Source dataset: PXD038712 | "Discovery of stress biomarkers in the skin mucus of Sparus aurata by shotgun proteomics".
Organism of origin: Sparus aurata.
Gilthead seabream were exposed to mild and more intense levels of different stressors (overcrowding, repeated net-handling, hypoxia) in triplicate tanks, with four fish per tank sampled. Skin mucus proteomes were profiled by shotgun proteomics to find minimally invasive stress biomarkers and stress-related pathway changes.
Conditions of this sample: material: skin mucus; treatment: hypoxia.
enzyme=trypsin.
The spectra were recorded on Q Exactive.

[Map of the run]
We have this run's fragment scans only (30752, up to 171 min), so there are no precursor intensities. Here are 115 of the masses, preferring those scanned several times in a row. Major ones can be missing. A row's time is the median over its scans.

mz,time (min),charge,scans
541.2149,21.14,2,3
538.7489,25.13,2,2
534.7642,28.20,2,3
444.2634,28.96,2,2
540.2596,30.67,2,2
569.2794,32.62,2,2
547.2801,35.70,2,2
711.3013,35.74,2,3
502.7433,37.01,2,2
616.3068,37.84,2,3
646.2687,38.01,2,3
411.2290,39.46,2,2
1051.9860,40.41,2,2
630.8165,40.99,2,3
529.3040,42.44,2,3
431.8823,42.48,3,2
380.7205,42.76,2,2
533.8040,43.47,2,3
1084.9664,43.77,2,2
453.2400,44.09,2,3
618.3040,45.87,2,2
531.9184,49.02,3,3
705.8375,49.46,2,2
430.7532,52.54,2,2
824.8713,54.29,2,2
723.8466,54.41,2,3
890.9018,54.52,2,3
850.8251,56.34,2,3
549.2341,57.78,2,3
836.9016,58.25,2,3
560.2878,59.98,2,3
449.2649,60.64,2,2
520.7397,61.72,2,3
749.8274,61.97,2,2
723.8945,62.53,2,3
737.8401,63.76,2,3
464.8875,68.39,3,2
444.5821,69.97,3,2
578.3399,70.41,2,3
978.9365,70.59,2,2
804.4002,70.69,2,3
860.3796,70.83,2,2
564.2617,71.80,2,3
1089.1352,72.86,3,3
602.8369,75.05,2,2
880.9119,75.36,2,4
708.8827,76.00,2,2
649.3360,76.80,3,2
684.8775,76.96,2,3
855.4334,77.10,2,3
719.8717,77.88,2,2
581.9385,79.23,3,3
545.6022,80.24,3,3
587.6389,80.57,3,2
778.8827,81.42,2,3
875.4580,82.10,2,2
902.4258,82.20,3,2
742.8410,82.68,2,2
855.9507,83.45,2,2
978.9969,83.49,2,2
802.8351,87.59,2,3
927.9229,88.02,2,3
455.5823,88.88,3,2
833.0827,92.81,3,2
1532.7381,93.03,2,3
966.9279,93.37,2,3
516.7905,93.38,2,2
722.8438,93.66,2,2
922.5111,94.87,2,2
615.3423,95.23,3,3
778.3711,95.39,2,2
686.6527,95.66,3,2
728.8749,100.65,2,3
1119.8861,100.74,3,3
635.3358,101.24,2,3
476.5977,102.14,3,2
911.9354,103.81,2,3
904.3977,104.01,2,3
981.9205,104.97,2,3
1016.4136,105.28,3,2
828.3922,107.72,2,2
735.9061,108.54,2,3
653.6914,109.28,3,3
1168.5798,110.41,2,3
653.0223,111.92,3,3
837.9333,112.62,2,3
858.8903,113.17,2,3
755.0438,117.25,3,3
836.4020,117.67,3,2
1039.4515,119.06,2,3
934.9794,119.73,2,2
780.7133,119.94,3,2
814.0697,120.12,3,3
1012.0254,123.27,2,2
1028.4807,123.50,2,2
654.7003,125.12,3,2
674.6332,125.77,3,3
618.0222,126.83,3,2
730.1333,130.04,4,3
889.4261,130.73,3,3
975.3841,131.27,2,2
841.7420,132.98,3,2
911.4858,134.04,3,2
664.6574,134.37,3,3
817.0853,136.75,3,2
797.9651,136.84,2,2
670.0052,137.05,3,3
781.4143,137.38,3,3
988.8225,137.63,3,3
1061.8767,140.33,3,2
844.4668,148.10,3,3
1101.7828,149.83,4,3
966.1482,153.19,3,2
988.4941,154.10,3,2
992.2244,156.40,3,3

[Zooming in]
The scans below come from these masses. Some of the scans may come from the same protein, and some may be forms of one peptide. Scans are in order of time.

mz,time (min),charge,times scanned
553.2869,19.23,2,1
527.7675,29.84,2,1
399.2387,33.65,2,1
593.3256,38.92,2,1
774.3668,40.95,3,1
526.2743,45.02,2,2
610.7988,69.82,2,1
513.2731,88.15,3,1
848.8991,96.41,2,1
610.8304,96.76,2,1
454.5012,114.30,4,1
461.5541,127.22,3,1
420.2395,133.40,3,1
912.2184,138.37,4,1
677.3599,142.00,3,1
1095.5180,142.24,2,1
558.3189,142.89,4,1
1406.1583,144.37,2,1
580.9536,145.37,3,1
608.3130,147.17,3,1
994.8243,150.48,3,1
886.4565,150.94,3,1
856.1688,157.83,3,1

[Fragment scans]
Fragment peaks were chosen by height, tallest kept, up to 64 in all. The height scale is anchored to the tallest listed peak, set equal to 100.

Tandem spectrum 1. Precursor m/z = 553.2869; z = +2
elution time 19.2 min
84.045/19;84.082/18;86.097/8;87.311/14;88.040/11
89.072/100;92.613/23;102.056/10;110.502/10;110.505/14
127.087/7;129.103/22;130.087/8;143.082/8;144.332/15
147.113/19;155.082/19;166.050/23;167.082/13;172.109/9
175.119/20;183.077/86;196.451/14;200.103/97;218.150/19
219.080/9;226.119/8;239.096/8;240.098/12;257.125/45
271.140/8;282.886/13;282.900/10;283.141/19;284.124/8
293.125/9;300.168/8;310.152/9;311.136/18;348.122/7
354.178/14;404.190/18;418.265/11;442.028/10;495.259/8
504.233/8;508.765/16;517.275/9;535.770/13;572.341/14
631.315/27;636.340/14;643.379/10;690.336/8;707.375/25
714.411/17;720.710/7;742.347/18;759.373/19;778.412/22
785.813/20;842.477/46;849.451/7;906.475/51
What each peak is: 147.113 -> y1, 218.150 -> y2, 418.265 -> y4, 636.340 -> y6, 707.375 -> y7, 778.412 -> y8, 849.451 -> y9, 906.475 -> y10, 200.103 -> b2, 257.125 -> b3, 129.103 -> y1-H2O, 130.087 -> y1-NH3, 572.341 -> y6-CH4SO, 643.379 -> y7-CH4SO, 714.411 -> y8-CH4SO, 842.477 -> y10-CH4SO, 508.765 -> y11-H2O^2+, 183.077 -> b2-NH3, 240.098 -> b3-NH3, 310.152 -> b4-H2O, 311.136 -> b4-NH3, 172.109 -> a2, 271.140 -> GAAA internal, 84.045 -> immonium Q-NH3, 84.082 -> immonium K-NH3
Proposed peptide: AQGAAAM(+15.99)ATVAK (firm)
Apparently also in the isolation window: VTM(+15.99)QNLNDR (2+), giving 175.119 -> y1, 404.190 -> y3, 517.275 -> y4, 631.315 -> y5, 759.373 -> y6

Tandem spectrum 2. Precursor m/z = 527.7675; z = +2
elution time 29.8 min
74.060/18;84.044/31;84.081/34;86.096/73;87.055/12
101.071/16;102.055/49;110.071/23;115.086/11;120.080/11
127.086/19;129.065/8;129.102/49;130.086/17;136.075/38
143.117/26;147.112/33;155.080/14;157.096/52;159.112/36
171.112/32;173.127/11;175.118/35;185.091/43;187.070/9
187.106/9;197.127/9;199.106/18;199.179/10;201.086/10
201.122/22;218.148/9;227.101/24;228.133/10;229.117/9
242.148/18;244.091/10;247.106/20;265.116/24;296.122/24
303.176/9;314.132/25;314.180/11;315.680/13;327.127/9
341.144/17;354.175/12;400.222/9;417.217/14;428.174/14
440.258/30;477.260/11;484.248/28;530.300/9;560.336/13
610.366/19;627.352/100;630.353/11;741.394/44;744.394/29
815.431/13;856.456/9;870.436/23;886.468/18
What each peak is: 175.118 -> y1, 303.176 -> y2, 417.217 -> y3, 530.300 -> y4, 627.352 -> y5, 314.180 -> y5^2+, 741.394 -> y6, 870.436 -> y7, 484.248 -> y8^2+, 185.091 -> b2, 314.132 -> b3, 428.174 -> b4, 296.122 -> b3-H2O, 157.096 -> a2, 341.144 -> PEN internal, 84.044 -> immonium E-H2O, 86.096 -> immonium L/I, 87.055 -> immonium N, 101.071 -> immonium Q, 102.055 -> immonium E
Proposed peptide: SPENPLNQR (firm)

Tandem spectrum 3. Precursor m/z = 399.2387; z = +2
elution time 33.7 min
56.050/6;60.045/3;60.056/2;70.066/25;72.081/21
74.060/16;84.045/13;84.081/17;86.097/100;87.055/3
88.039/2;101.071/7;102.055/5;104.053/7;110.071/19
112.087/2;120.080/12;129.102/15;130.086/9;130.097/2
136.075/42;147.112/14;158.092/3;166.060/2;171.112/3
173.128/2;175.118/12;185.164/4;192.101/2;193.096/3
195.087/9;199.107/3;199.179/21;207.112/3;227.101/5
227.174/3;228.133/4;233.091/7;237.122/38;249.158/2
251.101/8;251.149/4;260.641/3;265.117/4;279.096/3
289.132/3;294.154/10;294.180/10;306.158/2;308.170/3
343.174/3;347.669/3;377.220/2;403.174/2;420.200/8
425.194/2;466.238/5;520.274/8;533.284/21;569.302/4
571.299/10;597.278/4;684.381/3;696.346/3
What each peak is: 147.112 -> y1, 377.220 -> y3, 571.299 -> y5, 684.381 -> y6, 227.174 -> b2, 129.102 -> y1-H2O, 130.086 -> y1-NH3, 199.179 -> a2, 294.154 -> GHV internal, 308.170 -> IGH internal, 425.194 -> GHVM internal, 72.081 -> immonium V, 84.081 -> immonium K-NH3, 86.097 -> immonium L/I, 104.053 -> immonium M, 110.071 -> immonium H
Proposed peptide: LIGHVMK (good)

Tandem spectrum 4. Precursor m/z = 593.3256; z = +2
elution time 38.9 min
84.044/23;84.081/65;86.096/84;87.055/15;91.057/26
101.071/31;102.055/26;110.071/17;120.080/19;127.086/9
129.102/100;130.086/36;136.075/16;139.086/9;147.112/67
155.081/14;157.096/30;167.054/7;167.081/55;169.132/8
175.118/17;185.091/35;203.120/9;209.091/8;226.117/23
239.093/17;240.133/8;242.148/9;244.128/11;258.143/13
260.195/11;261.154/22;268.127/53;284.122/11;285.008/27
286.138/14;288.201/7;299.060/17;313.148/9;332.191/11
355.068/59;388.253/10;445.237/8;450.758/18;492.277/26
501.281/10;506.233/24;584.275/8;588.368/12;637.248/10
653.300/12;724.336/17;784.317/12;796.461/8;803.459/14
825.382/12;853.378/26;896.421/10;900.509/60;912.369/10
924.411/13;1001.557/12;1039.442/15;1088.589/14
What each peak is: 147.112 -> y1, 260.195 -> y2, 388.253 -> y3, 588.368 -> y5, 803.459 -> y7, 900.509 -> y8, 450.758 -> y8^2+, 1001.557 -> y9, 501.281 -> y9^2+, 1088.589 -> y10, 185.091 -> b2, 286.138 -> b3, 129.102 -> y1-H2O, 130.086 -> y1-NH3, 492.277 -> y9-H2O^2+, 167.081 -> b2-H2O, 268.127 -> b3-H2O, 157.096 -> a2, 258.143 -> a3, 242.148 -> LQ internal, 313.148 -> PSQ internal, 84.044 -> immonium Q-NH3, 84.081 -> immonium K-NH3, 86.096 -> immonium L/I, 101.071 -> immonium Q
Proposed peptide: PSTPSQSLQLK (firm)

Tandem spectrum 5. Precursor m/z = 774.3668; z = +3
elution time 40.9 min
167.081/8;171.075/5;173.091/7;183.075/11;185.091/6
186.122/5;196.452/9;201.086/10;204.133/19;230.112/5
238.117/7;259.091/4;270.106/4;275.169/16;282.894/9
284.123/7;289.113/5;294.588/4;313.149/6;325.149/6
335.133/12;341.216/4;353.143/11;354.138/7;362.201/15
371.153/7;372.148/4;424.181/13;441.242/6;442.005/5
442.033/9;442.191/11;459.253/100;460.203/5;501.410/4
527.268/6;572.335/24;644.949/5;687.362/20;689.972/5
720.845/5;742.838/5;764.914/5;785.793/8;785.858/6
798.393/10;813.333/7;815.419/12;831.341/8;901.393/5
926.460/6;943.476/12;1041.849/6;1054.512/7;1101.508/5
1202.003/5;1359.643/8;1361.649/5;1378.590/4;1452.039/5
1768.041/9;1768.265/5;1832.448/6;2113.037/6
What each peak is: 204.133 -> y2, 275.169 -> y3, 362.201 -> y4, 459.253 -> y5, 572.335 -> y6, 687.362 -> y7, 815.419 -> y8, 943.476 -> y9, 1359.643 -> y13, 201.086 -> b2, 460.203 -> b5, 1378.590 -> b14, 186.122 -> y2-H2O, 441.242 -> y5-H2O, 798.393 -> y8-NH3, 1054.512 -> y10-NH3, 527.268 -> y10-H2O^2+, 183.075 -> b2-H2O, 284.123 -> b3-H2O, 371.153 -> b4-H2O, 442.191 -> b5-H2O, 831.341 -> b9-H2O, 173.091 -> a2, 167.081 -> PS-H2O internal, 185.091 -> PS internal, 289.113 -> SNS internal, 313.149 -> PSAG internal, 372.148 -> QQD internal
Proposed peptide: EATSASNSTLSSNQQQDLPSAGK (firm)

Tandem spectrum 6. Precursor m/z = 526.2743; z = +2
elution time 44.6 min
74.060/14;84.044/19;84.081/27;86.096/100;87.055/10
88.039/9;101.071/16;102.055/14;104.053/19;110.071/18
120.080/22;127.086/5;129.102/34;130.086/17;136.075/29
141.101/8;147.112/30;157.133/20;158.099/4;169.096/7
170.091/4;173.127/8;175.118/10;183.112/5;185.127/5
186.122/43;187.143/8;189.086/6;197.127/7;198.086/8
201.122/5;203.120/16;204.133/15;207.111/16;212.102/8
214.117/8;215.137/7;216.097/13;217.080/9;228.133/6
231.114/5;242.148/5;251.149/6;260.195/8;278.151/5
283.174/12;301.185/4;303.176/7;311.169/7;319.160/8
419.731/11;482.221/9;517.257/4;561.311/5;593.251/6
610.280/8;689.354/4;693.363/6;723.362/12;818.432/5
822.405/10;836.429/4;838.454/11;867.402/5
What each peak is: 147.112 -> y1, 204.133 -> y2, 319.160 -> y3, 482.221 -> y4, 610.280 -> y5, 723.362 -> y6, 216.097 -> b3, 129.102 -> y1-H2O, 130.086 -> y1-NH3, 186.122 -> y2-H2O, 593.251 -> y5-NH3, 818.432 -> y7-H2O, 198.086 -> b3-H2O, 311.169 -> b4-H2O, 87.055 -> a2, 74.060 -> immonium T, 84.044 -> immonium Q-NH3, 84.081 -> immonium K-NH3, 86.096 -> immonium L/I, 88.039 -> immonium D, 101.071 -> immonium Q, 136.075 -> immonium Y
Proposed peptide: GGTLIQYDGK (firm)

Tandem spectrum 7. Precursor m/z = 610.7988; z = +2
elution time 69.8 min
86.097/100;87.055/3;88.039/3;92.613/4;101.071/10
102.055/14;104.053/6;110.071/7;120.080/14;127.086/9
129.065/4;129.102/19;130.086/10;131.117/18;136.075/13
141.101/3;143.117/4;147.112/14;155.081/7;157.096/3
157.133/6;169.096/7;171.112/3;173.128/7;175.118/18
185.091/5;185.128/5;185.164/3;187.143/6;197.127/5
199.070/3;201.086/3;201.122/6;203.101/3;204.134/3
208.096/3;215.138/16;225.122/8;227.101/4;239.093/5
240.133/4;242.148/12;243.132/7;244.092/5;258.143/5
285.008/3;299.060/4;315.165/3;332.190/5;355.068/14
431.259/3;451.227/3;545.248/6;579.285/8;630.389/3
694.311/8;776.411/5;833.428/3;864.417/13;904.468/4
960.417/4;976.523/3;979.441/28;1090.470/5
What each peak is: 175.118 -> y1, 451.227 -> y3, 579.285 -> y4, 694.311 -> y5, 864.417 -> y7, 979.441 -> y8, 242.148 -> b2, 1090.470 -> y9-NH3, 545.248 -> y9-H2O^2+, 225.122 -> b2-NH3, 143.117 -> GL-CO internal, 171.112 -> GL internal, 244.092 -> QD internal, 86.097 -> immonium L/I, 88.039 -> immonium D, 101.071 -> immonium Q, 102.055 -> immonium E, 120.080 -> immonium F
Proposed peptide: LQDGLDQFER (firm)

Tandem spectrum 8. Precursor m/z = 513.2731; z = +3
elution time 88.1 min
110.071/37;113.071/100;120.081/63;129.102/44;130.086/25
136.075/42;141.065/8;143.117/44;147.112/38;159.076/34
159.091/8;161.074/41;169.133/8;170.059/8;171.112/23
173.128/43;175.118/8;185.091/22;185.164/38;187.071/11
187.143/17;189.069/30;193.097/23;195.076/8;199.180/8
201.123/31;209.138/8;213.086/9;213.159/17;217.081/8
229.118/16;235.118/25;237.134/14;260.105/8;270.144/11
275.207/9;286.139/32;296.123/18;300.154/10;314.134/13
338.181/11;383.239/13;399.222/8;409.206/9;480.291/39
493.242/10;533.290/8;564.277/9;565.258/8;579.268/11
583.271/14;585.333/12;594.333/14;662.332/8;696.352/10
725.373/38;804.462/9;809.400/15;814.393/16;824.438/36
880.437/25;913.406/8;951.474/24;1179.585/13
What each peak is: 147.112 -> y1, 383.239 -> y3, 480.291 -> y4, 594.333 -> y5, 725.373 -> y6, 824.438 -> y7, 213.086 -> b2, 314.134 -> b3, 696.352 -> b13^2+, 129.102 -> y1-H2O, 130.086 -> y1-NH3, 195.076 -> b2-H2O, 296.123 -> b3-H2O, 409.206 -> b4-H2O, 583.271 -> b6-H2O, 185.091 -> a2, 286.139 -> a3, 399.222 -> PTLS internal, 110.071 -> immonium H
Proposed peptide: DPTLSSIVMNPHVK (firm)
Apparently also in the isolation window: GMAVDLAAFEEEKK (3+), giving 189.069 -> b2, 260.105 -> b3, 275.207 -> y2, 533.290 -> y4, 662.332 -> y5, 809.400 -> y6, 880.437 -> y7, 951.474 -> y8, 1179.585 -> y10

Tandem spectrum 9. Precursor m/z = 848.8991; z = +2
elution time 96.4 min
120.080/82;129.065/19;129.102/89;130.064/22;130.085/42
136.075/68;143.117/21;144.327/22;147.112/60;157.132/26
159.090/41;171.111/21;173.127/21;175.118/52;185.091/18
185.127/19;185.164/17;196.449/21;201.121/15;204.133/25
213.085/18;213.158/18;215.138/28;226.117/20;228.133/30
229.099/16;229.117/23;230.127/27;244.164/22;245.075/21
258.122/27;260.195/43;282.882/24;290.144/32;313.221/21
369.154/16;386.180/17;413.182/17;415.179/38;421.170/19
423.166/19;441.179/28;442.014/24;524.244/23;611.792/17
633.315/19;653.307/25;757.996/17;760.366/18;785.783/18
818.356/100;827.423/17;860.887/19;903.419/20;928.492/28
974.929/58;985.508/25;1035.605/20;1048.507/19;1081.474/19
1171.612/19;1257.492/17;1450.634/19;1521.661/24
What each peak is: 147.112 -> y1, 818.356 -> y8, 1257.492 -> y11, 171.111 -> b2, 228.133 -> b3, 129.102 -> y1-H2O, 130.085 -> y1-NH3, 143.117 -> a2, 136.075 -> immonium Y
Proposed peptide: GLGLVYEM(+15.99)GGEGDQQK (good)

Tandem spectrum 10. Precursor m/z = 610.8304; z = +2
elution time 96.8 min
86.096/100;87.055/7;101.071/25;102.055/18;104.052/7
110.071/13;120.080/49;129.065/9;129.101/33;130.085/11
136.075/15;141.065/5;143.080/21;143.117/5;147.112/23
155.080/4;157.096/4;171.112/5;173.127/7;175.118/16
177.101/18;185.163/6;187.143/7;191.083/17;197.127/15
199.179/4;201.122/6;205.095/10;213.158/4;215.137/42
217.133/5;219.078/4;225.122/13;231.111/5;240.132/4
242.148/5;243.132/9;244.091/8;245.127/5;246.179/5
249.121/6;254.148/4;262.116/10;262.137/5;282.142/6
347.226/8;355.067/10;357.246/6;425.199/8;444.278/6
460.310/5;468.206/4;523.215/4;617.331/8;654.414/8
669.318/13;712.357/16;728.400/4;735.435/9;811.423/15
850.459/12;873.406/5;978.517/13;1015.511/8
What each peak is: 147.112 -> y1, 246.179 -> y2, 347.226 -> y3, 460.310 -> y4, 735.435 -> y6, 850.459 -> y7, 978.517 -> y9, 243.132 -> b2, 129.101 -> y1-H2O, 130.085 -> y1-NH3, 225.122 -> b2-H2O, 282.142 -> b3-H2O, 468.206 -> b5-H2O, 102.055 -> a1, 215.137 -> a2, 129.065 -> GA internal, 143.117 -> LG-CO internal, 171.112 -> LG internal, 173.127 -> TV-CO internal, 201.122 -> TV internal, 242.148 -> QL internal, 244.091 -> GAD internal, 86.096 -> immonium L/I, 101.071 -> immonium Q, 120.080 -> immonium F
Proposed peptide: ELGADFQLTVK (firm)

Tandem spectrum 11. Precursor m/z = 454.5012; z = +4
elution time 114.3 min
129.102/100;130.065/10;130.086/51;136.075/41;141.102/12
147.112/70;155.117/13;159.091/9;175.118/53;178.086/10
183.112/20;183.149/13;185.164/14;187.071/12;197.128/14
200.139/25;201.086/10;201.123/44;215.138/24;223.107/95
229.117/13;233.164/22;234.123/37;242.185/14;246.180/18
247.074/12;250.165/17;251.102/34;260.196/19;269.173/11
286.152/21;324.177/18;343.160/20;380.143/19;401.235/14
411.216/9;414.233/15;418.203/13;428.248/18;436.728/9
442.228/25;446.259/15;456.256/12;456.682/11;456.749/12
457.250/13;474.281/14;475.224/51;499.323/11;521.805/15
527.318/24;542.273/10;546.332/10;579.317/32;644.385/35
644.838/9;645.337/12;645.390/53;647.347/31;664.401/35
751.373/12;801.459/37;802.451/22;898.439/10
What each peak is: 147.112 -> y1, 260.196 -> y2, 664.401 -> y6, 801.459 -> y7, 401.235 -> y7^2+, 521.805 -> y9^2+, 579.317 -> y10^2+, 644.838 -> y11^2+, 242.185 -> b2, 428.248 -> b4, 527.318 -> b5, 129.102 -> y1-H2O, 130.086 -> y1-NH3, 456.256 -> y8-H2O^2+, 456.749 -> y8-NH3^2+, 141.102 -> b3-H2O^2+, 499.323 -> a5, 414.233 -> KGEV internal, 457.250 -> y8-NH3^2+ M+1, 645.337 -> y11^2+ M+1
Proposed peptide: LKGEVMDLQHGSLFLK (firm)

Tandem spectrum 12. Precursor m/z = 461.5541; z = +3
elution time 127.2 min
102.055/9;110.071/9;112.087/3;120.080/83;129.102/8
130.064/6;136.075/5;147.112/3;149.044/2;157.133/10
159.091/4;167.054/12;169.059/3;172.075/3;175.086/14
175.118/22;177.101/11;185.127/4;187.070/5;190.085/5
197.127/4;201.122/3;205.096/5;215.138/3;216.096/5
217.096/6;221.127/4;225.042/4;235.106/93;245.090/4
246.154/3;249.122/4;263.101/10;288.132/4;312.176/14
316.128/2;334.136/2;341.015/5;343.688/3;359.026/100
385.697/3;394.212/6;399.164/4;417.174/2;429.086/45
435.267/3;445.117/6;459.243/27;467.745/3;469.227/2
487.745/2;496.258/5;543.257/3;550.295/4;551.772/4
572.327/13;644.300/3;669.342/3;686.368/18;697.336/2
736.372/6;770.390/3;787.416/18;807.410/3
What each peak is: 175.118 -> y1, 312.176 -> y2, 459.243 -> y3, 572.327 -> y4, 686.368 -> y5, 343.688 -> y5^2+, 787.416 -> y6, 394.212 -> y6^2+, 467.745 -> y7^2+, 496.258 -> y8^2+, 263.101 -> b2, 669.342 -> y5-NH3, 770.390 -> y6-NH3, 385.697 -> y6-NH3^2+, 487.745 -> y8-NH3^2+, 551.772 -> y9-H2O^2+, 245.090 -> b2-H2O, 235.106 -> a2, 169.059 -> EG-H2O internal, 177.101 -> GF-CO internal, 187.070 -> EG internal, 205.096 -> GF internal, 216.096 -> TN internal, 221.127 -> FT-CO internal, 249.122 -> FT internal, 316.128 -> FEG-H2O internal, 334.136 -> FEG internal, 102.055 -> immonium E, 110.071 -> immonium H, 112.087 -> immonium R-NH3, 120.080 -> immonium F
Proposed peptide: DFEGFTNLFHR (firm)

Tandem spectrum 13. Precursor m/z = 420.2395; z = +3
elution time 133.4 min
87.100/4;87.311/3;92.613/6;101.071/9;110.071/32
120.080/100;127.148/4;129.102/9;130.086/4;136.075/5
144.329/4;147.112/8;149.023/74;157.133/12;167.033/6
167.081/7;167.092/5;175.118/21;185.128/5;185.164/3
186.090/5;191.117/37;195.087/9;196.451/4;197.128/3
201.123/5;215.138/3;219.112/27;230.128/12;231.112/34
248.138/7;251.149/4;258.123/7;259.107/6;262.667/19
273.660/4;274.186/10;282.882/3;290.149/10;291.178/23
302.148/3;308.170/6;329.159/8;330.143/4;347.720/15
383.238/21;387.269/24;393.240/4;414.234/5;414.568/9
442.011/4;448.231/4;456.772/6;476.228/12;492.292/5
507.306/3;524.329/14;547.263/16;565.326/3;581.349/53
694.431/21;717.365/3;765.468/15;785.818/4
What each peak is: 175.118 -> y1, 274.186 -> y2, 387.269 -> y3, 524.329 -> y4, 262.667 -> y4^2+, 581.349 -> y5, 291.178 -> y5^2+, 694.431 -> y6, 347.720 -> y6^2+, 765.468 -> y7, 383.238 -> y7^2+, 456.772 -> y8^2+, 492.292 -> y9^2+, 507.306 -> y4-NH3, 258.123 -> b2-H2O, 259.107 -> b2-NH3, 329.159 -> b3-H2O, 330.143 -> b3-NH3, 476.228 -> b4-H2O, 547.263 -> b5-H2O, 717.365 -> b7-H2O, 101.071 -> a1, 248.138 -> a2, 414.234 -> p-H2O^3+, 157.133 -> AL-CO internal, 167.092 -> GH-CO internal, 185.128 -> AL internal, 191.117 -> FA-CO internal, 195.087 -> GH internal, 219.112 -> FA internal, 251.149 -> HL internal, 290.149 -> AFA internal, 308.170 -> LGH internal, 110.071 -> immonium H, 120.080 -> immonium F
Proposed peptide: QFAFALGHLVR (firm)

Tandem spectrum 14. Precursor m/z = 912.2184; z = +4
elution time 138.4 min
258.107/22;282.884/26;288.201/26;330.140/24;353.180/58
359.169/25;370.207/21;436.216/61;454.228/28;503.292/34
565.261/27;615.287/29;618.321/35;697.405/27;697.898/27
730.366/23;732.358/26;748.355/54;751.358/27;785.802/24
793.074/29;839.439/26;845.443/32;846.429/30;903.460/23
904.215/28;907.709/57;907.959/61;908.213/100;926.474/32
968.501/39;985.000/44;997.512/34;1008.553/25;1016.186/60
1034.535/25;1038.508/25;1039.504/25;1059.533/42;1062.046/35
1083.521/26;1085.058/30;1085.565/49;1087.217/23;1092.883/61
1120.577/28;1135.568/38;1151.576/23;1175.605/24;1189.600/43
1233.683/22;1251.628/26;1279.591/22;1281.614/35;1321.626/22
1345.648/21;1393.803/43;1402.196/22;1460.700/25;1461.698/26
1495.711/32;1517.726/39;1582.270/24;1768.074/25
What each peak is: 1034.535 -> y19^2+, 1085.058 -> y20^2+, 1120.577 -> y21^2+, 793.074 -> y22^3+, 1016.186 -> y30^3+, 1092.883 -> y32^3+, 1135.568 -> y33^3+, 370.207 -> b3, 353.180 -> b3-NH3, 454.228 -> b4-NH3, 1251.628 -> b13-H2O, 1460.700 -> b15-NH3, 730.366 -> b15-H2O^2+, 907.709 -> p-H2O^4+, 907.959 -> p-NH3^4+, 908.213 -> p-NH3^4+ M+1, 1085.565 -> y20^2+ M+1, 1461.698 -> b15-NH3 M+1
Proposed peptide: QIQTEGSGLGNLAHATVSGFPADNLRPEEVAEIPK (good)

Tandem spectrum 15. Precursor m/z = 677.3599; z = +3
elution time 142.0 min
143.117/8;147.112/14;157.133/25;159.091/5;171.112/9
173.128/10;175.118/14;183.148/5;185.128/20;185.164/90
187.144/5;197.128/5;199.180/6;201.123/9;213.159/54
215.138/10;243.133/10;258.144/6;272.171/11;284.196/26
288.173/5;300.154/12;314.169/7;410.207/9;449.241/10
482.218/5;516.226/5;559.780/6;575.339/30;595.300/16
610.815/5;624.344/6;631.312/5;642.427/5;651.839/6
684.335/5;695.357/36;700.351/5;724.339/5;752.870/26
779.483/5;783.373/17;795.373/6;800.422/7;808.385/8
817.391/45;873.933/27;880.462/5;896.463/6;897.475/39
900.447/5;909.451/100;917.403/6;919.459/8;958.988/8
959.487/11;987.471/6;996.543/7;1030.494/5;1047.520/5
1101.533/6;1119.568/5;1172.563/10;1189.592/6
What each peak is: 175.118 -> y1, 272.171 -> y2, 575.339 -> y4, 288.173 -> y4^2+, 410.207 -> y6^2+, 1047.520 -> y8, 559.780 -> y9^2+, 1189.592 -> y10, 595.300 -> y10^2+, 651.839 -> y11^2+, 695.357 -> y12^2+, 752.870 -> y13^2+, 817.391 -> y14^2+, 873.933 -> y15^2+, 909.451 -> y16^2+, 958.988 -> y17^2+, 213.159 -> b2, 284.196 -> b3, 917.403 -> y7-NH3, 1030.494 -> y8-NH3, 1101.533 -> y9-NH3, 1172.563 -> y10-NH3, 808.385 -> y14-H2O^2+, 900.447 -> y16-H2O^2+, 919.459 -> b17-H2O^2+, 185.164 -> a2, 143.117 -> VA-CO internal, 157.133 -> AL-CO internal, 171.112 -> VA internal, 173.128 -> SI-CO internal, 185.128 -> AL internal, 201.123 -> SI internal, 215.138 -> LE-CO internal, 243.133 -> LE internal, 300.154 -> ALD internal, 314.169 -> ALE internal, 959.487 -> y17^2+ M+1
Proposed peptide: LVALEDSIAALDEDFRPR (firm)

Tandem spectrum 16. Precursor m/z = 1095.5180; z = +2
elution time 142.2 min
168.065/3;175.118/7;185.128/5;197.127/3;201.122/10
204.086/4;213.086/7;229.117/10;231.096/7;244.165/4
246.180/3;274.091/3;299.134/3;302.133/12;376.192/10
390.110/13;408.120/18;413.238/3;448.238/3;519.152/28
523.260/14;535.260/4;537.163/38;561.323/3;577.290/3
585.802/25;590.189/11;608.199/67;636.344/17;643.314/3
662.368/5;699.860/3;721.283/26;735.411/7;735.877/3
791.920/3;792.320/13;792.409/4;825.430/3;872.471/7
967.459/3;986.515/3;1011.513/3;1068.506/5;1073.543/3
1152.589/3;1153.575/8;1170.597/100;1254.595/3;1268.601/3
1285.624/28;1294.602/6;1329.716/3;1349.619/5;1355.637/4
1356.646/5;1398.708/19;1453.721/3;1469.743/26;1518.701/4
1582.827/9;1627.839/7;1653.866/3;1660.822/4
What each peak is: 246.180 -> y2, 448.238 -> y4, 561.323 -> y5, 662.368 -> y6, 825.430 -> y7, 1011.513 -> y8, 1254.595 -> y10, 1355.637 -> y11, 1518.701 -> y12, 229.117 -> b2, 201.122 -> a2, 1356.646 -> y11 M+1
Proposed peptide: DIIDSQYTDQWYTLSDVK (good)

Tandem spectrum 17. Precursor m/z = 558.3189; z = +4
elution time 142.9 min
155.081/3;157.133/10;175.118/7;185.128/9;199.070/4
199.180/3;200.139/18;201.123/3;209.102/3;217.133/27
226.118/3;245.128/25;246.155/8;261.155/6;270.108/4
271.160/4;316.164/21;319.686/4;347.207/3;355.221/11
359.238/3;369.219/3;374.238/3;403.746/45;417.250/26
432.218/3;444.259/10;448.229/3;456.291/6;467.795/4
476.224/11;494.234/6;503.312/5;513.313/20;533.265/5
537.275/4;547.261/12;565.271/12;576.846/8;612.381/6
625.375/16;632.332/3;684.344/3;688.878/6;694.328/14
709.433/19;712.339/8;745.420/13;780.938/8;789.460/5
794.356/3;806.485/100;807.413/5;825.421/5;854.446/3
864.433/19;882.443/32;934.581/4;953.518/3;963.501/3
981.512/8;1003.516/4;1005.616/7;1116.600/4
What each peak is: 175.118 -> y1, 359.238 -> y3, 456.291 -> y4, 513.313 -> y5, 612.381 -> y6, 709.433 -> y7, 355.221 -> y7^2+, 806.485 -> y8, 403.746 -> y8^2+, 934.581 -> y9, 467.795 -> y9^2+, 1005.616 -> y10, 503.312 -> y10^2+, 576.846 -> y11^2+, 625.375 -> y12^2+, 417.250 -> y12^3+, 494.234 -> b5, 565.271 -> b6, 712.339 -> b7, 825.421 -> b8, 882.443 -> b9, 981.512 -> b10, 789.460 -> y8-NH3, 476.224 -> b5-H2O, 547.261 -> b6-H2O, 694.328 -> b7-H2O, 807.413 -> b8-H2O, 864.433 -> b9-H2O, 963.501 -> b10-H2O, 537.275 -> a6, 684.344 -> a7, 854.446 -> a9, 953.518 -> a10, 155.081 -> GP internal, 157.133 -> AL-CO internal, 185.128 -> AL internal, 200.139 -> AK internal, 209.102 -> HA internal, 217.133 -> PF-CO internal, 226.118 -> GPA internal, 245.128 -> PF internal, 316.164 -> PFA internal, 347.207 -> FAK internal, 444.259 -> PFAK internal
Proposed peptide: EAGVHAFLGVPFAKPPVGPALR (firm)

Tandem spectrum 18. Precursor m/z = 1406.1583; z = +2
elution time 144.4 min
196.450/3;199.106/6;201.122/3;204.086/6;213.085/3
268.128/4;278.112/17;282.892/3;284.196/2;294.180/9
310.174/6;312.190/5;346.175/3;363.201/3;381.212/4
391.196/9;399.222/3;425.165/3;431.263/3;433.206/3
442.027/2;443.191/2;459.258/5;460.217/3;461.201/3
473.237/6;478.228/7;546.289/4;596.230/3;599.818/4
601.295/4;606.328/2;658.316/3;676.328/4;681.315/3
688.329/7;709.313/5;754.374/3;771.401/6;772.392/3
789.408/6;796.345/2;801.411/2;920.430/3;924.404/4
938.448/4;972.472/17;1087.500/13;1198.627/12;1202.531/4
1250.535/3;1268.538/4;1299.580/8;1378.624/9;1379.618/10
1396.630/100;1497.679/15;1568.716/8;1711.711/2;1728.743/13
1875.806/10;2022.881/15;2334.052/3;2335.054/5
What each peak is: 310.174 -> y2, 473.237 -> y3, 601.295 -> y4, 688.329 -> y5, 801.411 -> y6, 972.472 -> y8, 1087.500 -> y9, 1202.531 -> y10, 1299.580 -> y11, 1396.630 -> y12, 1497.679 -> y13, 1568.716 -> y14, 1728.743 -> y15, 1875.806 -> y16, 2022.881 -> y17, 2334.052 -> y20, 278.112 -> b2, 391.196 -> b3, 478.228 -> b4, 676.328 -> b6, 789.408 -> b7, 1378.624 -> y12-H2O, 1711.711 -> y15-NH3, 460.217 -> b4-H2O, 461.201 -> b4-NH3, 658.316 -> b6-H2O, 771.401 -> b7-H2O, 363.201 -> a3, 199.106 -> PT internal, 201.122 -> LS internal, 213.085 -> PD internal, 294.180 -> PTI-H2O internal, 312.190 -> PTI internal, 399.222 -> LSPT internal, 425.165 -> PPDD internal, 459.258 -> PTIF internal, 596.230 -> PPDDGN internal, 606.328 -> PTIFF internal, 1379.618 -> y12-H2O M+1, 2335.054 -> y20 M+1
Proposed peptide: YNLSPTIFFC(+57.02)ATPPDDGNLSQYYK (firm)

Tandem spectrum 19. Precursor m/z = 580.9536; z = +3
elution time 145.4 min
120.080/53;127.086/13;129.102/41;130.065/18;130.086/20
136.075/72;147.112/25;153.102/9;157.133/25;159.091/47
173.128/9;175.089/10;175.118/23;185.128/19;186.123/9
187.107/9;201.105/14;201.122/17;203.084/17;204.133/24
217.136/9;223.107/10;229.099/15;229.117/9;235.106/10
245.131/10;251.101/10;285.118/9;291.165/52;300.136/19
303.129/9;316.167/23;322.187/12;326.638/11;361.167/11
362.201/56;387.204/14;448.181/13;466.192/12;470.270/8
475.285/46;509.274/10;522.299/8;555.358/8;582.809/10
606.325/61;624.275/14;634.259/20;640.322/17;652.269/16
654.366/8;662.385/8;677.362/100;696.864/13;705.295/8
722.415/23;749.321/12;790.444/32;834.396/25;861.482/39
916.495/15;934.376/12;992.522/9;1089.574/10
What each peak is: 147.112 -> y1, 204.133 -> y2, 291.165 -> y3, 362.201 -> y4, 475.285 -> y5, 606.325 -> y6, 677.362 -> y7, 790.444 -> y8, 861.482 -> y9, 992.522 -> y10, 1089.574 -> y11, 251.101 -> b2, 466.192 -> b4, 652.269 -> b5, 749.321 -> b6, 129.102 -> y1-H2O, 130.086 -> y1-NH3, 186.123 -> y2-H2O, 187.107 -> y2-NH3, 448.181 -> b4-H2O, 634.259 -> b5-H2O, 934.376 -> b8-NH3, 223.107 -> a2, 624.275 -> a5, 157.133 -> AI-CO internal, 175.089 -> MA-CO internal, 185.128 -> AI internal, 201.105 -> PM-CO internal, 203.084 -> MA internal, 217.136 -> ML-CO internal, 229.099 -> PM internal, 245.131 -> ML internal, 285.118 -> SNT-H2O internal, 300.136 -> PMA internal, 303.129 -> SNT internal, 316.167 -> MAI internal, 387.204 -> MAIA internal, 136.075 -> immonium Y, 159.091 -> immonium W
Proposed peptide: YSNTWPMAIAMLASGK (firm)

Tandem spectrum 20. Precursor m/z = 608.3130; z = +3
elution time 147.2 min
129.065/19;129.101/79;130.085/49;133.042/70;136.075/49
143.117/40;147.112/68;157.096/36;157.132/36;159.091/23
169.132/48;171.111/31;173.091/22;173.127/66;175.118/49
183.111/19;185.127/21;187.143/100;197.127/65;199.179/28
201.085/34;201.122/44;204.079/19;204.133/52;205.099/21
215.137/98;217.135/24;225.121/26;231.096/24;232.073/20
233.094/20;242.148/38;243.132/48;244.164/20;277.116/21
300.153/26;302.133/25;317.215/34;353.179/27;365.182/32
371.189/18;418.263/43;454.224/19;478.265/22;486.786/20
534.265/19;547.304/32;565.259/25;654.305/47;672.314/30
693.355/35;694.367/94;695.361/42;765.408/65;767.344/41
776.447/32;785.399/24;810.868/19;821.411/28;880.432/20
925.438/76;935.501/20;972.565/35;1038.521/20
What each peak is: 147.112 -> y1, 204.133 -> y2, 317.215 -> y3, 418.263 -> y4, 547.304 -> y5, 694.367 -> y6, 765.408 -> y7, 925.438 -> y8, 1038.521 -> y9, 243.132 -> b2, 371.189 -> b3, 672.314 -> b6, 785.399 -> b7, 129.101 -> y1-H2O, 130.085 -> y1-NH3, 201.122 -> y4-NH3^2+, 225.121 -> b2-H2O, 353.179 -> b3-H2O, 454.224 -> b4-H2O, 654.305 -> b6-H2O, 215.137 -> a2, 302.133 -> TEA internal, 133.042 -> immonium C(cam)
Proposed peptide: ELQTEALLC(+57.02)AFETLGK (firm)

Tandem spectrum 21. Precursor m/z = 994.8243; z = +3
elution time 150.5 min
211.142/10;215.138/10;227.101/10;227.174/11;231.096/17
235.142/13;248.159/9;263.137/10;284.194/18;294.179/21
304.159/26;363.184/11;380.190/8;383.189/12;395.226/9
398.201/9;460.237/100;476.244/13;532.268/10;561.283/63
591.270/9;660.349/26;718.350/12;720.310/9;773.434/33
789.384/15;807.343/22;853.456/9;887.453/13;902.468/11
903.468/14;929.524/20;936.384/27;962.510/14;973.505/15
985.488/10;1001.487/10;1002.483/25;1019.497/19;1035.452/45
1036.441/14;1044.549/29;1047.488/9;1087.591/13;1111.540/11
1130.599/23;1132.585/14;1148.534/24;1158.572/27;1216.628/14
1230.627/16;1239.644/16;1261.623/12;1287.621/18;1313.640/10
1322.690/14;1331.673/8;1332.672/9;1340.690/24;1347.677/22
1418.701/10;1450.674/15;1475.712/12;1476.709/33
What each peak is: 363.184 -> y3, 460.237 -> y4, 561.283 -> y5, 660.349 -> y6, 773.434 -> y7, 929.524 -> y9, 1044.549 -> y10, 1230.627 -> y11, 1331.673 -> y12, 1418.701 -> y13, 227.174 -> b2, 284.194 -> b3, 1019.497 -> b10, 1132.585 -> b11, 1001.487 -> b10-H2O, 1332.672 -> y12 M+1
Proposed peptide: ILGLEGDASYLATEMSTWDGVIVTPSEK (firm)

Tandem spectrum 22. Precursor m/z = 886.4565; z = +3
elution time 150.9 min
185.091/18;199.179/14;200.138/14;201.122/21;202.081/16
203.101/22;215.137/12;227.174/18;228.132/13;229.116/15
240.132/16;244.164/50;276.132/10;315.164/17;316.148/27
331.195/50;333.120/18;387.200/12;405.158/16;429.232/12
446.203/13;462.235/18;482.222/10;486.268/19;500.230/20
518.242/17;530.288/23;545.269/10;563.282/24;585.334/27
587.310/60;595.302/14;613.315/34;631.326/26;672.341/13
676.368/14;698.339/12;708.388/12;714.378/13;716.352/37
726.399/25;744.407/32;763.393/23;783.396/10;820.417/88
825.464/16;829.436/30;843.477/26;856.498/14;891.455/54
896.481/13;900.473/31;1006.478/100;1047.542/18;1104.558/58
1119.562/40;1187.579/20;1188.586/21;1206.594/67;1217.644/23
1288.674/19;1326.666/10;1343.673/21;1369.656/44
What each peak is: 244.164 -> y2, 331.195 -> y3, 462.235 -> y4, 563.282 -> y5, 676.368 -> y6, 763.393 -> y7, 820.417 -> y8, 891.455 -> y9, 1006.478 -> y10, 1119.562 -> y11, 1206.594 -> y12, 1369.656 -> y13, 203.101 -> b2, 405.158 -> b4, 518.242 -> b5, 631.326 -> b6, 744.407 -> b7, 843.477 -> b8, 1288.674 -> b12, 545.269 -> y5-H2O, 1188.586 -> y12-H2O, 185.091 -> b2-H2O, 500.230 -> b5-H2O, 613.315 -> b6-H2O, 726.399 -> b7-H2O, 825.464 -> b8-H2O, 199.179 -> LL-CO internal, 200.138 -> NL-CO internal, 201.122 -> SL internal, 202.081 -> SN internal, 215.137 -> LT internal, 227.174 -> LL internal, 228.132 -> NL internal, 229.116 -> DL internal, 315.164 -> SNL internal, 316.148 -> SDL internal, 333.120 -> MSN internal, 429.232 -> SDLL internal, 446.203 -> MSNL internal
Proposed peptide: TTSDLLLVMSNLYSLDAGSLTMSPK (good)

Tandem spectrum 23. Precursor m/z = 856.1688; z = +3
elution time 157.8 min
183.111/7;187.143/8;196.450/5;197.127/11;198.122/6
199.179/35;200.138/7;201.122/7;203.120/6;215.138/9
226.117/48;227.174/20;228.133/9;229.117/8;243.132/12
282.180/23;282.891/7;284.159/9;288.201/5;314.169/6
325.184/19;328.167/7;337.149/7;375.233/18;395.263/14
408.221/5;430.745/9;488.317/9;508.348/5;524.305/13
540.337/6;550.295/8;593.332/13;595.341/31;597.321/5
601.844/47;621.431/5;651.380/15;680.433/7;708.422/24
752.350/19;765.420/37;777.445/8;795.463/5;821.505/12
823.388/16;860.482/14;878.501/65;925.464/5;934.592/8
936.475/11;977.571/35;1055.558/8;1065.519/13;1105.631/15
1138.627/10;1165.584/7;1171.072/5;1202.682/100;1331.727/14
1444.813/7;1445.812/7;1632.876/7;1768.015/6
What each peak is: 288.201 -> y2, 375.233 -> y3, 488.317 -> y4, 651.380 -> y5, 765.420 -> y6, 878.501 -> y7, 977.571 -> y8, 1105.631 -> y9, 1202.682 -> y10, 601.844 -> y10^2+, 1331.727 -> y11, 1444.813 -> y12, 1632.876 -> y14, 227.174 -> b2, 395.263 -> b4, 508.348 -> b5, 621.431 -> b6, 821.505 -> b8, 934.592 -> b9, 593.332 -> y10-NH3^2+, 199.179 -> a2, 183.111 -> LS-H2O internal, 187.143 -> TL-CO internal, 197.127 -> TL-H2O internal, 198.122 -> PQ-CO internal, 200.138 -> QV-CO internal, 201.122 -> LS internal, 215.138 -> TL internal, 226.117 -> PQ internal, 228.133 -> QV internal, 243.132 -> LE internal, 282.180 -> IPA internal, 314.169 -> LEA internal, 325.184 -> PQV internal, 524.305 -> PALLE internal, 595.341 -> PALLEA internal, 1445.812 -> y12 M+1
Proposed peptide: LIPALLEALSTLEPQVLNYLSLR (firm)

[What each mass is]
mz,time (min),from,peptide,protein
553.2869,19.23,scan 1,AQGAAAM(+15.99)ATVAK,ECPAS
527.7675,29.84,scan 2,SPENPLNQR,CCDC124
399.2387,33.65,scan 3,LIGHVMK,LDHA
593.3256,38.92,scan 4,PSTPSQSLQLK,crybg1a
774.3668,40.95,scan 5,EATSASNSTLSSNQQQDLPSAGK,crybg1a
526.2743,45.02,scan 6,GGTLIQYDGK,UGP2
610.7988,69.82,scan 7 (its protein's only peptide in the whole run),LQDGLDQFER,ARMH3 (rests on one peptide)
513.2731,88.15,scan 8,DPTLSSIVMNPHVK,ATP5O
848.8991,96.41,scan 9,GLGLVYEM(+15.99)GGEGDQQK,ECPAS
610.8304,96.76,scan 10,ELGADFQLTVK,SORD
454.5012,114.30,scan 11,LKGEVMDLQHGSLFLK,LDHA
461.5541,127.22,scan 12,DFEGFTNLFHR,UGP2
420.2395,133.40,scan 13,QFAFALGHLVR,ECPAS
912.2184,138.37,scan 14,QIQTEGSGLGNLAHATVSGFPADNLRPEEVAEIPK,ESYT1
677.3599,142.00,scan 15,LVALEDSIAALDEDFRPR,crybg1a
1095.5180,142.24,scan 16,DIIDSQYTDQWYTLSDVK,ESYT1
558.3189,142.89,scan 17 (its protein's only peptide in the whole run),EAGVHAFLGVPFAKPPVGPALR,Carboxylesterase type B domain-containing protein (A0A671U713) (rests on one peptide)
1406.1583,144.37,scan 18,YNLSPTIFFC(+57.02)ATPPDDGNLSQYYK,SORD
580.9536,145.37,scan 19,YSNTWPMAIAMLASGK,SORD
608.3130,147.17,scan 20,ELQTEALLC(+57.02)AFETLGK,ECPAS
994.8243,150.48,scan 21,ILGLEGDASYLATEMSTWDGVIVTPSEK,ILF2
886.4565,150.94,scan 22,TTSDLLLVMSNLYSLDAGSLTMSPK,UGP2
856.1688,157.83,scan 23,LIPALLEALSTLEPQVLNYLSLR,ECPAS

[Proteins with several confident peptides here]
- Scans 1, 9, 13, 20 and 23: 5 peptides of Ecm29 proteasome adaptor and scaffold (ECPAS, A0A671YKB3). These scans cover residues 1004-1019, 1291-1313, 1414-1424, 1542-1553 and 1688-1703 of its 1847 residues.
- Scans 3 and 11: 2 peptides of L-lactate dehydrogenase (LDHA, A0A671XTK9). These scans cover residues 32-38 and 83-98 of its 357 residues.
- Scans 4, 5 and 15: 3 peptides of Crystallin beta-gamma domain containing 1a (crybg1a, A0A671W128). These scans cover residues 1622-1632, 1830-1852 and 2374-2391 of its 2667 residues.
- Scans 6, 12 and 22: 3 peptides of UTP--glucose-1-phosphate uridylyltransferase (UGP2, A0A671TX71). These scans cover residues 54-64, 292-301 and 397-421 of its 508 residues.
- Scans 10, 18 and 19: 3 peptides of Sorbitol dehydrogenase (SORD, A0A671VAM2). These scans cover residues 107-130, 211-221 and 297-312 of its 354 residues.
- Scans 14 and 16: 2 peptides of Extended synaptotagmin 1 (ESYT1, A0A671Y6R8). These scans cover residues 722-739 and 1366-1400 of its 1841 residues.